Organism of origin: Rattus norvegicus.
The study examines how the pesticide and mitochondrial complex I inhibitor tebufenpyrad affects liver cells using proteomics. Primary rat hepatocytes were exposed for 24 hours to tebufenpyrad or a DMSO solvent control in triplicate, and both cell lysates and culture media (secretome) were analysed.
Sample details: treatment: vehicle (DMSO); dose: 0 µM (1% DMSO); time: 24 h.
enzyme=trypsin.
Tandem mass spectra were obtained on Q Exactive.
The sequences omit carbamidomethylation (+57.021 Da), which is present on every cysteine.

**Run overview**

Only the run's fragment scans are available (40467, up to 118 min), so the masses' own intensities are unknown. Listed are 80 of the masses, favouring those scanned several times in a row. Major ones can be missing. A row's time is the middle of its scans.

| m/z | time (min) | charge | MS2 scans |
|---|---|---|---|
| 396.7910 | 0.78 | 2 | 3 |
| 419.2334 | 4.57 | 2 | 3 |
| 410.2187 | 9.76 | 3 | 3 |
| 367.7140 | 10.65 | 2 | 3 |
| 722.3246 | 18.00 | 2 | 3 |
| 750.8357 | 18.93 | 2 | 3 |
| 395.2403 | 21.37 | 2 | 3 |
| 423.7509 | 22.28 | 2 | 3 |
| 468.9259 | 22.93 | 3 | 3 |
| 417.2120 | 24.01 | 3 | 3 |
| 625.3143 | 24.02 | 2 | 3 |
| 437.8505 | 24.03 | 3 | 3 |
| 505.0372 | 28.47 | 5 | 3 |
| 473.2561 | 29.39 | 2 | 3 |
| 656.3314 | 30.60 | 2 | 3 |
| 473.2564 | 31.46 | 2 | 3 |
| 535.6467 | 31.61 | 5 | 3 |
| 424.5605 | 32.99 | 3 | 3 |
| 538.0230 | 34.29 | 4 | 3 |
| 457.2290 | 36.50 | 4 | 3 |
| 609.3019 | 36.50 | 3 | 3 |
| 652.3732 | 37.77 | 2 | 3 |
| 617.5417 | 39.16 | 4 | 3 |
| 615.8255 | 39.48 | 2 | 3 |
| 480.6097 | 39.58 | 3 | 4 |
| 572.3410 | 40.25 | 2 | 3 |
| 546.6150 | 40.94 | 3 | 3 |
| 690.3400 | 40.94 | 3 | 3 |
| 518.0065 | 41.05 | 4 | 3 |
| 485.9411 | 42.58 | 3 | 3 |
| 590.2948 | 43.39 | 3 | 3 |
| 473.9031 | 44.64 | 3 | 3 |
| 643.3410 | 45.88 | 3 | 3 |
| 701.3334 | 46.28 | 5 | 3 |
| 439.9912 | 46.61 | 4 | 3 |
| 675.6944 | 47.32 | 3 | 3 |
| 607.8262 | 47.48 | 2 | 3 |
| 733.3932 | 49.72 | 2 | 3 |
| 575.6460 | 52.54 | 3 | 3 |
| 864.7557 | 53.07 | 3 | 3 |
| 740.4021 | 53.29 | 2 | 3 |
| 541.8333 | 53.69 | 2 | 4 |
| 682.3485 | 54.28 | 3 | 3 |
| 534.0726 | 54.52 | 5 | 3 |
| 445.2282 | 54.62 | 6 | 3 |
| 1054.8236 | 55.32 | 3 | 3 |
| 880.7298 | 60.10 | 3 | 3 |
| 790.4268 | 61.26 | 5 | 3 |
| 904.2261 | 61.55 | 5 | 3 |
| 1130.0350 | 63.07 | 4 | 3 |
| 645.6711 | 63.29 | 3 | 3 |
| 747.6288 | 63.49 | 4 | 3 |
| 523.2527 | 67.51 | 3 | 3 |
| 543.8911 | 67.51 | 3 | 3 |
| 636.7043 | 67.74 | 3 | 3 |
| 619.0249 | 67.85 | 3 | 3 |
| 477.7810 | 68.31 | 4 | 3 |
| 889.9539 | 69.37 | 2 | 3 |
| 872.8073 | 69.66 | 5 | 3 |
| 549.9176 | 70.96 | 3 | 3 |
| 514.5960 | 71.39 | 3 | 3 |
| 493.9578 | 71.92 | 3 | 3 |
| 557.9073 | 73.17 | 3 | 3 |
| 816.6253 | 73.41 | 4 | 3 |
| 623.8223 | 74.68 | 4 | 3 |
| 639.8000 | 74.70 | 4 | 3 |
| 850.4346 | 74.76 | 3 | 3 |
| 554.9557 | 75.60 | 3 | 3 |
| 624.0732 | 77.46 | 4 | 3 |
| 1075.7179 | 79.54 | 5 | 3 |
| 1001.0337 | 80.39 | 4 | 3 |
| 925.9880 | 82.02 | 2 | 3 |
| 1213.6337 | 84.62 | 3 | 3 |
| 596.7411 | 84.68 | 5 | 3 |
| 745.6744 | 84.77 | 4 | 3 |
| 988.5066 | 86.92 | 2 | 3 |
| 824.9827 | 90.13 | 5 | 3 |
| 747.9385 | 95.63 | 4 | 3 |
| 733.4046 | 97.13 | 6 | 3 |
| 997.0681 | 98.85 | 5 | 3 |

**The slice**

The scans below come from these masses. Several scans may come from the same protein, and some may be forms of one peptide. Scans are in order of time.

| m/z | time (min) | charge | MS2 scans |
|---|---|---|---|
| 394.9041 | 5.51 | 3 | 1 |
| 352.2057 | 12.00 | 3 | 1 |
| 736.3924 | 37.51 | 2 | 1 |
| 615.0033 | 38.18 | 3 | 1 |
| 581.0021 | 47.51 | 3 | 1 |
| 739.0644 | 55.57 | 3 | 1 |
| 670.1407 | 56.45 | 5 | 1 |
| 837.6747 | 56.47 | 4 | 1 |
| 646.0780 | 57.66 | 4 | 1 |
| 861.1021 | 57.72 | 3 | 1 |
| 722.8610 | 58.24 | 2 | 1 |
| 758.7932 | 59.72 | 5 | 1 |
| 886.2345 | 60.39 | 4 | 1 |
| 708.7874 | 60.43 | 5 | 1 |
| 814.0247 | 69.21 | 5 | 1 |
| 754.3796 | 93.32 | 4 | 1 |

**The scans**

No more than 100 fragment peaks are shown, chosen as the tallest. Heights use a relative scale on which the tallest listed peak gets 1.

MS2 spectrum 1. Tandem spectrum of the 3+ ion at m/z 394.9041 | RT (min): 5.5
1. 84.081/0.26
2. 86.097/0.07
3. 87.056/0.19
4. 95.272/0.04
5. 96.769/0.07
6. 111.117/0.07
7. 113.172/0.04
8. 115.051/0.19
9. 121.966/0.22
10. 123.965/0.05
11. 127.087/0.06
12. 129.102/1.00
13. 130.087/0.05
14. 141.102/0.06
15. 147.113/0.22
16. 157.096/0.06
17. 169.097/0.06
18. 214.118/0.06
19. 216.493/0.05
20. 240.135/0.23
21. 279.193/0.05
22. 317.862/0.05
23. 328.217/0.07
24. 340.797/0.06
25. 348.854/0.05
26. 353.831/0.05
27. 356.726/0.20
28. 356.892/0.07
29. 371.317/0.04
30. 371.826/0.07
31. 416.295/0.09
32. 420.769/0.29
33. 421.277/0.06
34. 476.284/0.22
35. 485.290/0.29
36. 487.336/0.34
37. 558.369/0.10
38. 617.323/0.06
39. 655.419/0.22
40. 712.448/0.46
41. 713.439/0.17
What each peak is: 147.113: y1, 416.295: y3, 487.336: y4, 558.369: y5, 655.419: y6, 328.217: y6++, 712.448: y7, 356.726: y7++, 420.769: y8++, 485.290: y9++, 115.051: b2, 214.118: b3, 129.102: y1-H2O, 130.087: y1-NH3, 476.284: y9-H2O++, 87.056: a2, 141.102: internal PA-CO, 157.096: internal GV, 169.097: internal PA, 240.135: internal PAA, 84.081: immonium K-NH3, 86.097: immonium L/I
Candidate: GGVEKGPAALRK - 99%

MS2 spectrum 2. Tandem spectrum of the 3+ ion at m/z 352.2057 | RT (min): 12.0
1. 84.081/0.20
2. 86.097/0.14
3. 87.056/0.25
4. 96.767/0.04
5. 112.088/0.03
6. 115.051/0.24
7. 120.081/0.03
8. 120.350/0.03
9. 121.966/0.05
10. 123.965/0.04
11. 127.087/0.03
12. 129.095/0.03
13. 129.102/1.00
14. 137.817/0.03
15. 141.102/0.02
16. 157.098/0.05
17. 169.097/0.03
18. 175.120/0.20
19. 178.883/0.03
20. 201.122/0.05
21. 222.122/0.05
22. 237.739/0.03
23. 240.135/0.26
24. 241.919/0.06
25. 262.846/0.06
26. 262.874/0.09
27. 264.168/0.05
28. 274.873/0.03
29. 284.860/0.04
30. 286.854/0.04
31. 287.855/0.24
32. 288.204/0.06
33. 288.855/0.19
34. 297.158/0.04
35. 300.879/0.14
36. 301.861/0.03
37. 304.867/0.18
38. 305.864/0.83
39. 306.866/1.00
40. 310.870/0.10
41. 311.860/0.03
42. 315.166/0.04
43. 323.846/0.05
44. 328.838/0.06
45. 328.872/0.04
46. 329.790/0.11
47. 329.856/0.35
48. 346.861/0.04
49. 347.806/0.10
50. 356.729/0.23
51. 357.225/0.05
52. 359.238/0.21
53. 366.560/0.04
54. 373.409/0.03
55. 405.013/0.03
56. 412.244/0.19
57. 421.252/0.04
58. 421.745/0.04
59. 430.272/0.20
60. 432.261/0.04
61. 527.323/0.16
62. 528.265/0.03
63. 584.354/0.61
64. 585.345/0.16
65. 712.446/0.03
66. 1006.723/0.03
Compared with scan 1, the neutral mass is about 128.10 Da lighter. The peaks in common include scan 1's b2. Moved by the same mass, divided by the ion's charge: scan 1's y3 to 288.204 (y2 here), y4 to 359.238 (y3 here), y5 to 430.272 (y4 here), y6 to 527.323 (y5 here), y6++ to 264.168 (y5++ here).
What each peak is: 175.120: y1, 288.204: y2, 359.238: y3, 430.272: y4, 527.323: y5, 264.168: y5++, 584.354: y6, 712.446: y7, 356.729: y7++, 421.252: y8++, 115.051: b2, 412.244: y8-H2O++, 87.056: a2, 240.135: internal PAA, 297.158: internal GPAA, 315.166: internal EKG, 84.081: immonium K-NH3, 86.097: immonium L/I, 112.088: immonium R-NH3
Candidate: GGVEKGPAALR - 99%

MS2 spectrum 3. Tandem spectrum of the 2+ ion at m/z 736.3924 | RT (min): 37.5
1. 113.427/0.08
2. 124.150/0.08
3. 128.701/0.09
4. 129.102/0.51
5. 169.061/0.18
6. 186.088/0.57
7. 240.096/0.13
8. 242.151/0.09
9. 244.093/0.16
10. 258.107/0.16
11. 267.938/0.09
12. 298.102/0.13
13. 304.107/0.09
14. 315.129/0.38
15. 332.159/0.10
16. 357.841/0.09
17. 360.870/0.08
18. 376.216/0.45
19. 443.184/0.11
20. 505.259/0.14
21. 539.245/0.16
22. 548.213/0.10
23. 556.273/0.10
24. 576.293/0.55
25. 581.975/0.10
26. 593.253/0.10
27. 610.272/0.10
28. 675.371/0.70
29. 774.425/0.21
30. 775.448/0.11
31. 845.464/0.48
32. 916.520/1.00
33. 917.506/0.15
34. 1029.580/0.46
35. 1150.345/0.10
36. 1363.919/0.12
What each peak is: 376.216: y3, 505.259: y4, 576.293: y5, 675.371: y6, 774.425: y7, 845.464: y8, 916.520: y9, 1029.580: y10, 186.088: b2, 315.129: b3, 443.184: b4, 556.273: b5, 129.102: y1-H2O, 169.061: b2-NH3, 298.102: b3-NH3, 539.245: b5-NH3, 610.272: b6-NH3, 240.096: internal EQ-H2O, 244.093: internal NE, 258.107: internal EQ
Candidate: ANEQLAAVVAETQK - 99%

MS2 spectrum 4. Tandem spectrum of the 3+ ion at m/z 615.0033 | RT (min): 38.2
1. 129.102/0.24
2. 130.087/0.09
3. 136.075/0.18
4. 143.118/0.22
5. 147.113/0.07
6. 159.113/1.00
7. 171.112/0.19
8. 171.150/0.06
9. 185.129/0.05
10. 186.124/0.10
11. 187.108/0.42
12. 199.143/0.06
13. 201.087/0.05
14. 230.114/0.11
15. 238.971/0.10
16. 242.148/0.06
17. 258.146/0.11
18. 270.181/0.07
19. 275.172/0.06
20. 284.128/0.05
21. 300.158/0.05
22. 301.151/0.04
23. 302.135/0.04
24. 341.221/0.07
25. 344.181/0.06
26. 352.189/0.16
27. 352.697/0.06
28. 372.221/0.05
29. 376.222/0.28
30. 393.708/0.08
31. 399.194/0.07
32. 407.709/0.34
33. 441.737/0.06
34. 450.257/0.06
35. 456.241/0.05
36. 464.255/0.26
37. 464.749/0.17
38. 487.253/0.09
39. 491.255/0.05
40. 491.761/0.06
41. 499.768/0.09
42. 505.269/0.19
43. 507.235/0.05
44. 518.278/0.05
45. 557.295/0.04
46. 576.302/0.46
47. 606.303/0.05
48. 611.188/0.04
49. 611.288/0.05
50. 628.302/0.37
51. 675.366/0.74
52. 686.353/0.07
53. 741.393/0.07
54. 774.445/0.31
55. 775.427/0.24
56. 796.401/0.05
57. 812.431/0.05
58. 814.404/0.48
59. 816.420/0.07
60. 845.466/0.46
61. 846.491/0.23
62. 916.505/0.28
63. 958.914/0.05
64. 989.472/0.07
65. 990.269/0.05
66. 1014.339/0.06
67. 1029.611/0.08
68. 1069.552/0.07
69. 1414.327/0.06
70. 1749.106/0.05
Compared with scan 3, this peptide measures about 371.22 Da heavier. The peaks in common include that scan's y3, y4, y5, y6, y8 and y9. Moved by the same mass: scan 3's b2 to 557.295 (b6 here), b3 to 686.353 (b7 here), b4 to 814.404 (b8 here).
What each peak is: 147.113: y1, 275.172: y2, 376.222: y3, 505.269: y4, 576.302: y5, 675.366: y6, 774.445: y7, 845.466: y8, 916.505: y9, 1029.611: y10, 187.108: b2, 372.221: b4, 557.295: b6, 686.353: b7, 814.404: b8, 407.709: b8++, 464.255: b9++, 499.768: b10++, 1069.552: b11, 129.102: y1-H2O, 130.087: y1-NH3, 258.146: y2-NH3, 487.253: y4-H2O, 796.401: b8-H2O, 399.194: b8-NH3++, 491.255: b10-NH3++, 159.113: a2, 143.118: internal AV-CO, 171.112: internal AV, 171.150: internal VV-CO, 185.129: internal LA, 186.124: internal GK, 199.143: internal VV, 201.087: internal AE, 230.114: internal TQ, 270.181: internal AVV, 300.158: internal VAE, 302.135: internal AET, 341.221: internal AAVV, 491.761: b10-NH3++ iso1
Candidate: SVGKANEQLAAVVAETQK - 99%

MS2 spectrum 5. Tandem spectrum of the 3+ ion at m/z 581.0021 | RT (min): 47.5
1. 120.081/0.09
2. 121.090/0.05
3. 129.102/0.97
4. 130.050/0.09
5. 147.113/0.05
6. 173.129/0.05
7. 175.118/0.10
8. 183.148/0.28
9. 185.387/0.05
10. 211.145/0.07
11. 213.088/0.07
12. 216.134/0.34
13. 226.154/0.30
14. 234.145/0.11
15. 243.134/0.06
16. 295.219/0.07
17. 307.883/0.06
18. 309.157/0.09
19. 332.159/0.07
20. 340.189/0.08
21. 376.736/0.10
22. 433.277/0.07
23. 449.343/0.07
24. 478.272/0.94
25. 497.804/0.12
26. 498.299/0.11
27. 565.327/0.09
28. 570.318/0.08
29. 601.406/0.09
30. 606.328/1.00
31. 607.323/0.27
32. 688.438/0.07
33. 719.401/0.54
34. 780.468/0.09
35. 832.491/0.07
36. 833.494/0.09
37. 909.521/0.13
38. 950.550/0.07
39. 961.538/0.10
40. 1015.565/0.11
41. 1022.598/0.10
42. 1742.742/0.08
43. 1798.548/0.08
What each peak is: 147.113: y1, 234.145: y2, 478.272: y4, 606.328: y6, 719.401: y7, 832.491: y8, 961.538: y9, 130.050: b1, 570.318: b5, 780.468: b7, 909.521: b8, 1022.598: b9, 129.102: y1-H2O, 216.134: y2-H2O, 183.148: internal PI-CO, 211.145: internal PI, 226.154: internal KP, 243.134: internal IE, 332.159: internal PFS, 340.189: internal PIE, 120.081: immonium F
Candidate: [+42.0106]-SSKPKPIEIIGAPFSK - 98%

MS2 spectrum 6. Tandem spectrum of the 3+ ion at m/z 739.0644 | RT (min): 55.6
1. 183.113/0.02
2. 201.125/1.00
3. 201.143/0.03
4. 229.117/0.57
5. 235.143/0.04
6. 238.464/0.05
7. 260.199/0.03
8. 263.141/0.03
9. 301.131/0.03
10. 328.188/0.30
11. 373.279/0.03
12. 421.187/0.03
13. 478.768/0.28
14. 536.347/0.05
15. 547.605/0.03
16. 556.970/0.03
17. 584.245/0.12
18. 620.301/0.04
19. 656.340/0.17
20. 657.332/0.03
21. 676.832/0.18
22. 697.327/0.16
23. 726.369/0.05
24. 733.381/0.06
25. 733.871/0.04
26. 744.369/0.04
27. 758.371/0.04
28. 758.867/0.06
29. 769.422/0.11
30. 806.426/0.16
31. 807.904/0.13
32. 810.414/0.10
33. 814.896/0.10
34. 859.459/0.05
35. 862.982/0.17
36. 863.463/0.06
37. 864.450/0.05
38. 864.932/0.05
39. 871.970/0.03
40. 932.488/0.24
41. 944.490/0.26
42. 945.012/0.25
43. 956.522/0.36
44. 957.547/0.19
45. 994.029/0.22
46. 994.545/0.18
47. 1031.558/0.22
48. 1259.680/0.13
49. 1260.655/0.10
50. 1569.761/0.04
What each peak is: 260.199: y2, 373.279: y3, 536.347: y4, 859.459: y7, 956.522: y8, 478.768: y8++, 806.426: y14++, 862.982: y15++, 944.490: y16++, 994.029: y17++, 229.117: b2, 328.188: b3, 1259.680: b11, 201.125: a2, 733.381: prec-NH3+++, 235.143: internal VY-CO, 263.141: internal VY, 301.131: internal HY, 421.187: internal PGEH, 584.245: internal PGEHY, 697.327: internal PGEHYI
Candidate: DIVYIGLRDVDPGEHYIIK - 99%

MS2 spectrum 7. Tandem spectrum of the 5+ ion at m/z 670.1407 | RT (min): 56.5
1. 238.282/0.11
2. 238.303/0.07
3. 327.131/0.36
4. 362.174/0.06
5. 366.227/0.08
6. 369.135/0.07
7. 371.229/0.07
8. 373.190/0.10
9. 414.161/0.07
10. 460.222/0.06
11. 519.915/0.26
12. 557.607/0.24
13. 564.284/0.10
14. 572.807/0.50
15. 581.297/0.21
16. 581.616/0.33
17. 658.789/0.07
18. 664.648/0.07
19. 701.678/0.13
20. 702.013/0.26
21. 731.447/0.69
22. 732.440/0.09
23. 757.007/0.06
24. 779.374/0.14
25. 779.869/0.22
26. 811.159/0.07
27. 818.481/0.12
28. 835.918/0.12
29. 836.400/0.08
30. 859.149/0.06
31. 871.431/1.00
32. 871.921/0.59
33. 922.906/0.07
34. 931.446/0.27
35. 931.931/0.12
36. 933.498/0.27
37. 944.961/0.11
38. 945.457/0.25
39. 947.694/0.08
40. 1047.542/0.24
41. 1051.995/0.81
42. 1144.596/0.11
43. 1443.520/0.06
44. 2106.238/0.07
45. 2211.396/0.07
What each peak is: 731.447: y6, 366.227: y6++, 818.481: y7, 933.498: y8, 1047.542: y9, 1144.596: y10, 572.807: y10++, 371.229: b3, 779.374: b13++, 519.915: b13+++, 835.918: b14++, 557.607: b14+++, 871.431: b15++, 581.297: b15+++, 944.961: b16++, 1051.995: b18++, 701.678: b18+++, 564.284: y10-NH3++, 327.131: internal PND, 362.174: internal FVD, 373.190: internal PFQ, 414.161: internal PNDS, 460.222: internal SPFQ, 702.013: b18+++ iso1, 779.869: b13++ iso1, 945.457: b16++ iso1
Candidate: LKETEYNVRDHGDLAFVDVPNDSPFQIVK picked at isotope +1 - 90%

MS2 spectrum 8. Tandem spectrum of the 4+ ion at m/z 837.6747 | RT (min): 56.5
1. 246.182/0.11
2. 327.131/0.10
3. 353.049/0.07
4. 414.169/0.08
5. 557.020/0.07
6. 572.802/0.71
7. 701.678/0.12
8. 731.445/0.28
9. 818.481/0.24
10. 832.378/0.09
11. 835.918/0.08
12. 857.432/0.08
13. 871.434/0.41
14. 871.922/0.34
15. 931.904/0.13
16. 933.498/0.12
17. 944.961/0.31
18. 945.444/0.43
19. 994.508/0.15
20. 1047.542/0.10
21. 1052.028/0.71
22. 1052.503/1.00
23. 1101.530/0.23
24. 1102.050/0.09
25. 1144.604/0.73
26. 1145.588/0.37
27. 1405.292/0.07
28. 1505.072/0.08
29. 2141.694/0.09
What each peak is: 246.182: y2, 731.445: y6, 818.481: y7, 933.498: y8, 1047.542: y9, 1144.604: y10, 572.802: y10++, 835.918: b14++, 871.434: b15++, 944.961: b16++, 994.508: b17++, 1052.028: b18++, 701.678: b18+++, 1101.530: b19++, 327.131: internal PND
Candidate: LKETEYNVRDHGDLAFVDVPNDSPFQIVK picked at isotope +2 - 90%

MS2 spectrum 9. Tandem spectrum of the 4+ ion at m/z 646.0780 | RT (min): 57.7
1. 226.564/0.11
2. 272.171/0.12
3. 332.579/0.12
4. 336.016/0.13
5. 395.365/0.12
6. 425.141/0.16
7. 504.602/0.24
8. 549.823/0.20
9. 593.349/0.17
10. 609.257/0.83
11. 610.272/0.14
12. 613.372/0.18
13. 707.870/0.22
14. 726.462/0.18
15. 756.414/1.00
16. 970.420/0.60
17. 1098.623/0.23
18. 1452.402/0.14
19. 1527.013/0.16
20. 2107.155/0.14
What each peak is: 272.171: y2, 613.372: y5, 726.462: y6, 1098.623: y9, 549.823: y9++, 593.349: y10++, 707.870: y12++, 756.414: y13++, 504.602: y13+++, 425.141: b4, 609.257: b6, 970.420: b9
Candidate: DHGDLAFVDVPNDSPFQIVKNPR picked at isotope +1 - 90%

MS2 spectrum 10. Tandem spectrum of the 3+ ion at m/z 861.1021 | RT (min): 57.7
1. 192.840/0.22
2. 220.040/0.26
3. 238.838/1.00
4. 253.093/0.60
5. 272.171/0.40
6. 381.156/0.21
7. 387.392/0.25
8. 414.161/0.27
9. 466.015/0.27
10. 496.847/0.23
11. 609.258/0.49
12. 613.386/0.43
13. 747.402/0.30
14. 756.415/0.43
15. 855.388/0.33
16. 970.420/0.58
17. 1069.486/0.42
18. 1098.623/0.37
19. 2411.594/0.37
What each peak is: 272.171: y2, 613.386: y5, 1098.623: y9, 756.415: y13++, 253.093: b2, 609.258: b6, 855.388: b8, 970.420: b9, 1069.486: b10, 747.402: y13-H2O++, 414.161: internal PNDS
Candidate: DHGDLAFVDVPNDSPFQIVKNPR picked at isotope +1 - 90%

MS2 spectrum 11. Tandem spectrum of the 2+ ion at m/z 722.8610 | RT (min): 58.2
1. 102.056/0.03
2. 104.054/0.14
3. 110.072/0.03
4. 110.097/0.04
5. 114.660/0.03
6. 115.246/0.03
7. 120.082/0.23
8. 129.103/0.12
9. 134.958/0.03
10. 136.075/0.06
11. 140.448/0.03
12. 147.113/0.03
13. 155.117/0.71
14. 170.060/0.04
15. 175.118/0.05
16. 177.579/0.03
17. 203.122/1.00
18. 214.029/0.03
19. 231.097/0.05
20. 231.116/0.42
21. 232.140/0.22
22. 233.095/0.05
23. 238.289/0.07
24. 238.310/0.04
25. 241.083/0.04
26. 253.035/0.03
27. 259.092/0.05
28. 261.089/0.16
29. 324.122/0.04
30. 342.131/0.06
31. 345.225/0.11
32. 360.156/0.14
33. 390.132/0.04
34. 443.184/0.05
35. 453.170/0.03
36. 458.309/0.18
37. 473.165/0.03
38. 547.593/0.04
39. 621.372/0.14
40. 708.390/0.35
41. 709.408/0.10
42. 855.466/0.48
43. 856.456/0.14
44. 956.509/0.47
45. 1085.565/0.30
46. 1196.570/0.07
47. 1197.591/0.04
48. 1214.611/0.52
What each peak is: 175.118: y1, 232.140: y2, 345.225: y3, 458.309: y4, 621.372: y5, 708.390: y6, 855.466: y7, 956.509: y8, 1085.565: y9, 1214.611: y10, 231.116: b2, 360.156: b3, 1197.591: y10-NH3, 203.122: a2, 231.097: internal ET, 233.095: internal ME-CO, 241.083: internal EE-H2O, 259.092: internal EE, 261.089: internal ME, 390.132: internal MEE, 102.056: immonium E, 104.054: immonium M, 120.082: immonium F, 136.075: immonium Y
Candidate: VMEETFSYLLGR - 99%

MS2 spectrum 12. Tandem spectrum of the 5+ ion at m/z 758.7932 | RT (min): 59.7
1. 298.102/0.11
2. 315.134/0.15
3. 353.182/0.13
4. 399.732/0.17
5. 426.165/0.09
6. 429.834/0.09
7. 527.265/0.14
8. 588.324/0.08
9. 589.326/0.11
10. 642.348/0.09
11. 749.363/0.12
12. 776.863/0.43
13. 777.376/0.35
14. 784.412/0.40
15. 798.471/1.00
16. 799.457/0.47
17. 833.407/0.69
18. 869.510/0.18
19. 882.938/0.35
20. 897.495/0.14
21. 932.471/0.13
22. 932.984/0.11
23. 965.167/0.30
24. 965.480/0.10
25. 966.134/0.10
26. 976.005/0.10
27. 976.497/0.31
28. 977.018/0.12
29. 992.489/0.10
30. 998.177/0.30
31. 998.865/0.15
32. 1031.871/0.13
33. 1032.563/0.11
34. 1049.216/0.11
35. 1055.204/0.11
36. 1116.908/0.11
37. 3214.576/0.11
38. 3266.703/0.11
What each peak is: 527.265: y5, 784.412: y8, 897.495: y9, 776.863: y16++, 833.407: y17++, 882.938: y18++, 932.471: y19++, 976.005: y20++, 965.167: y29+++, 998.177: y30+++, 315.134: b3, 298.102: b3-NH3, 426.165: b4-NH3
Candidate: ANEQLAAVVAETQKNGTISVVLGGDHSMAIGSISGHAR picked at isotope +1 - 65%; ANEQLAAVVAETQKN[+0.9840]GTISVVLGGDHSMAIGSISGHAR - 20%; another sequence or form - 15%
The extra dalton could be deamidation or an isotope peak.

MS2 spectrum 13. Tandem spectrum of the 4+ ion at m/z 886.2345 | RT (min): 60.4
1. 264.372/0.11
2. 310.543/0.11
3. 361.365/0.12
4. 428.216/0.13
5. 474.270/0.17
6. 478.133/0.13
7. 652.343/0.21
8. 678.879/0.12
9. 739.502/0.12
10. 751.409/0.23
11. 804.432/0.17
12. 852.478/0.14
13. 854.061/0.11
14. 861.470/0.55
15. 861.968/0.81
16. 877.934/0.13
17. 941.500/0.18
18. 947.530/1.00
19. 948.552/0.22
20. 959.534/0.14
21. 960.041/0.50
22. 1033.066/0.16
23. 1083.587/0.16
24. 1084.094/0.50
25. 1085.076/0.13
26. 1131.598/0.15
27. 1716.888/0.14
What each peak is: 652.343: y6, 751.409: y7, 947.530: y9, 474.270: y9++, 861.470: b15++, 959.534: b17++, 1033.066: b18++, 1083.587: b19++, 428.216: internal PATGT, 861.968: b15++ iso1, 960.041: b17++ iso1, 1084.094: b19++ iso1
Candidate: KKRPIHLSFDVDGLDPVFTPATGTPVVGGLSYR picked at isotope +2 - 60%; another sequence or form - 40%

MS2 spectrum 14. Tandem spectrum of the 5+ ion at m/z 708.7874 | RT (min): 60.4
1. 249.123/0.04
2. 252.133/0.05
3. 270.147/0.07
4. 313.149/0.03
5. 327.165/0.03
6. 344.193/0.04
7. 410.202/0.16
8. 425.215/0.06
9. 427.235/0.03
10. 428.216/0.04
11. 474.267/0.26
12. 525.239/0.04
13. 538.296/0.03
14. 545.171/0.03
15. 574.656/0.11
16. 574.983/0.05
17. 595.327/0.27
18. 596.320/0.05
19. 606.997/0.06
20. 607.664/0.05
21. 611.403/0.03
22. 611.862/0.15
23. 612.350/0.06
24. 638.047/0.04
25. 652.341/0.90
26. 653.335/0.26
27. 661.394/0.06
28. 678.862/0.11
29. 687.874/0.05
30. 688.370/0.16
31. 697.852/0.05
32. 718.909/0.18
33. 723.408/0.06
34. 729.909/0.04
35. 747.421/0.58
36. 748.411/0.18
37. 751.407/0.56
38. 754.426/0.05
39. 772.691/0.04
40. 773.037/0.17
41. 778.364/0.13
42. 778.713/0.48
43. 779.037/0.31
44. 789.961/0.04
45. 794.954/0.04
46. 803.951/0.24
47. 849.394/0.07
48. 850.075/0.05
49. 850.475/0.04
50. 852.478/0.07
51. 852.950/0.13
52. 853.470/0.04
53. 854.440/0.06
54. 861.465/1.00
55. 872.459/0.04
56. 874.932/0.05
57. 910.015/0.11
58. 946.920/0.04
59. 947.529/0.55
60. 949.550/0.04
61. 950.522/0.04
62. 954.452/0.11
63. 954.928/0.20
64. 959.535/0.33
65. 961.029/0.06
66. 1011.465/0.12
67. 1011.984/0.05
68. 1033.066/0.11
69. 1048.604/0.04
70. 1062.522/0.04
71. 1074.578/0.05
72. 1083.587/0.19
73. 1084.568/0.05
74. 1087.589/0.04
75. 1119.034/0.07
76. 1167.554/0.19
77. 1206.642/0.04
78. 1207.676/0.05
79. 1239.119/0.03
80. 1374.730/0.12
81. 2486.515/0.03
What each peak is: 425.215: y3, 538.296: y4, 595.327: y5, 652.341: y6, 751.407: y7, 850.475: y8, 947.529: y9, 474.267: y9++, 1206.642: y12, 1374.730: y14, 687.874: y14++, 611.862: b10++, 661.394: b11++, 718.909: b12++, 747.421: b13++, 803.951: b14++, 861.465: b15++, 574.656: b15+++, 606.997: b16+++, 959.535: b17++, 1033.066: b18++, 1083.587: b19++, 1087.589: y11-H2O, 678.862: y14-H2O++, 794.954: b14-H2O++, 852.478: b15-H2O++, 852.950: b15-NH3++, 950.522: b17-H2O++, 1074.578: b19-H2O++, 249.123: internal FT, 252.133: internal TPA-H2O, 270.147: internal TPA, 327.165: internal PATG, 428.216: internal PATGT
Candidate: KKRPIHLSFDVDGLDPVFTPATGTPVVGGLSYR - 99%

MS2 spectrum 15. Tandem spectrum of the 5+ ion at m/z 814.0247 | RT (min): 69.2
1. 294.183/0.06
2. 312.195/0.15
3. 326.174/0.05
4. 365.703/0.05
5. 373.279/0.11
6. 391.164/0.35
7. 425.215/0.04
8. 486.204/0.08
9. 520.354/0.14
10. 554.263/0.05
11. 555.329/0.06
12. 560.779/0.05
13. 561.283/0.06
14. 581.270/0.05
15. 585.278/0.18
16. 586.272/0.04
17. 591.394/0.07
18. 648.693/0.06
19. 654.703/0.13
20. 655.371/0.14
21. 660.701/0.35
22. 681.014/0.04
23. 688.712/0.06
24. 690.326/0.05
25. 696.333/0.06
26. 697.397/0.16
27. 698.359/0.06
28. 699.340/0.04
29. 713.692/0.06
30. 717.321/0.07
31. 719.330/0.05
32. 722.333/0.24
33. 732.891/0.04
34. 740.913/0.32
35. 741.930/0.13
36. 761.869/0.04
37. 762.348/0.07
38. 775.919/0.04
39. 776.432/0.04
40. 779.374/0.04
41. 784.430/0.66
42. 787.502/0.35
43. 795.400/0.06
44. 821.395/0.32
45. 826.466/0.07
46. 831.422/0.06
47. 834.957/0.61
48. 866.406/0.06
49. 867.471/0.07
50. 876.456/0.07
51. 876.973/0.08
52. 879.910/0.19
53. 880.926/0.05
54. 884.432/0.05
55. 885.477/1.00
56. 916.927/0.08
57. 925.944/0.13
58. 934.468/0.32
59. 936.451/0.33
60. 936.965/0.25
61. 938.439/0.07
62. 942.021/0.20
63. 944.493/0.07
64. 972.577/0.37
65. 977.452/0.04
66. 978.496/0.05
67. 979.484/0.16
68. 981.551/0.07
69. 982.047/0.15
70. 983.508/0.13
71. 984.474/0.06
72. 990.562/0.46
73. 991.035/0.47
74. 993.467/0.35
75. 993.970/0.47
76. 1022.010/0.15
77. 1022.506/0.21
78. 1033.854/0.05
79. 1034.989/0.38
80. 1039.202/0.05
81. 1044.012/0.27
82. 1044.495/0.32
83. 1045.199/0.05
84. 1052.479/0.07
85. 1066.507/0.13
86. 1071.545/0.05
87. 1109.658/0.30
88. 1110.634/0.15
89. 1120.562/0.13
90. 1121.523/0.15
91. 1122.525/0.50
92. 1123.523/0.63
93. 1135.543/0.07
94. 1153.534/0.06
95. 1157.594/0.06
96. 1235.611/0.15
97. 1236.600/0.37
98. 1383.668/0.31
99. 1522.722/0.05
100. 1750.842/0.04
What each peak is: 373.279: y3, 520.354: y4, 591.394: y5, 787.502: y7, 972.577: y9, 1109.658: y10, 555.329: y10++, 697.397: y13++, 740.913: y14++, 784.430: y15++, 834.957: y16++, 885.477: y17++, 942.021: y18++, 990.562: y19++, 660.701: y19+++, 722.333: b6, 821.395: b7, 934.468: b8, 1120.562: b9, 560.779: b9++, 879.910: b15++, 936.451: b16++, 993.467: b17++, 1044.012: b18++, 696.333: b18+++, 775.919: y15-NH3++, 876.973: y17-NH3++, 981.551: y19-H2O++, 982.047: y19-NH3++, 984.474: b17-H2O++, 1034.989: b18-H2O++, 561.283: b9++ iso1, 993.970: b17++ iso1
Candidate: VHPDLCVIWVDAHTDINTPLTTSSGNLHGQPVAFLLK - 99%

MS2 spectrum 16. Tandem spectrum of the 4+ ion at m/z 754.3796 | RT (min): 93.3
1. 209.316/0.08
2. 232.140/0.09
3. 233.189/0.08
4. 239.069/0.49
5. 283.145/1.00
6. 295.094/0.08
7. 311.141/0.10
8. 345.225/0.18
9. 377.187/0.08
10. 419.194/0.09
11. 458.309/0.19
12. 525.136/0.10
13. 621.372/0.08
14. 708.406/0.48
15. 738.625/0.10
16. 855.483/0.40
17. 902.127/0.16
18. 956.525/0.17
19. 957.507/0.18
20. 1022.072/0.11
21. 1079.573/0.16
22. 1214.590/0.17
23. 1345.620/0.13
What each peak is: 232.140: y2, 345.225: y3, 458.309: y4, 621.372: y5, 708.406: y6, 855.483: y7, 956.525: y8, 1345.620: y11, 311.141: b2, 1214.590: b10, 283.145: a2
Candidate: YFSMTEVDKLGIGKVMEETFSYLLGR picked at isotope +1 - 90%

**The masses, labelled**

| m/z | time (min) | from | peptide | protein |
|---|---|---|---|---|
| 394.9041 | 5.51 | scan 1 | GGVEKGPAALRK | Arg1 |
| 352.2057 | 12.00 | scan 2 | GGVEKGPAALR | Arg1 |
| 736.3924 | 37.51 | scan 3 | ANEQLAAVVAETQK | Arg1 |
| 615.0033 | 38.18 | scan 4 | SVGKANEQLAAVVAETQK | Arg1 |
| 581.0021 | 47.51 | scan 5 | [+42.0106]-SSKPKPIEIIGAPFSK | Arg1 |
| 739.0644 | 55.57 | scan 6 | DIVYIGLRDVDPGEHYIIK | Arg1 |
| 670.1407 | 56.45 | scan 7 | LKETEYNVRDHGDLAFVDVPNDSPFQIVK picked at isotope +1 | Arg1 |
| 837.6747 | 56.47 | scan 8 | LKETEYNVRDHGDLAFVDVPNDSPFQIVK picked at isotope +2 | Arg1 |
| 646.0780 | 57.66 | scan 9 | DHGDLAFVDVPNDSPFQIVKNPR picked at isotope +1 | Arg1 |
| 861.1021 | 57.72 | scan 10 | DHGDLAFVDVPNDSPFQIVKNPR picked at isotope +1 | Arg1 |
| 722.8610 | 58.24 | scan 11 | VMEETFSYLLGR | Arg1 |
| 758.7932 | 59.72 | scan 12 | ANEQLAAVVAETQKNGTISVVLGGDHSMAIGSISGHAR picked at isotope +1 (uncertain) | Arg1 |
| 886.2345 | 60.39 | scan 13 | KKRPIHLSFDVDGLDPVFTPATGTPVVGGLSYR picked at isotope +2 (uncertain) | Arg1, if the peptide is right |
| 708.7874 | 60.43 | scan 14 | KKRPIHLSFDVDGLDPVFTPATGTPVVGGLSYR | Arg1 |
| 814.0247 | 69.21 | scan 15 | VHPDLCVIWVDAHTDINTPLTTSSGNLHGQPVAFLLK | Arg1 |
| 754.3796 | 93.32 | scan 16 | YFSMTEVDKLGIGKVMEETFSYLLGR picked at isotope +1 | Arg1 |

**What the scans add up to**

- Scans 1, 2, 3, 4, 5, 6, 7, 8, 9, 10, 11, 12, 14, 15 and 16: 13 peptides of Arginase-1 (Arg1, P07824). These scans cover residues 2-17, 22-33, 40-150, 173-191 and 197-255 of its 323 residues. Scan 13 may belong here too.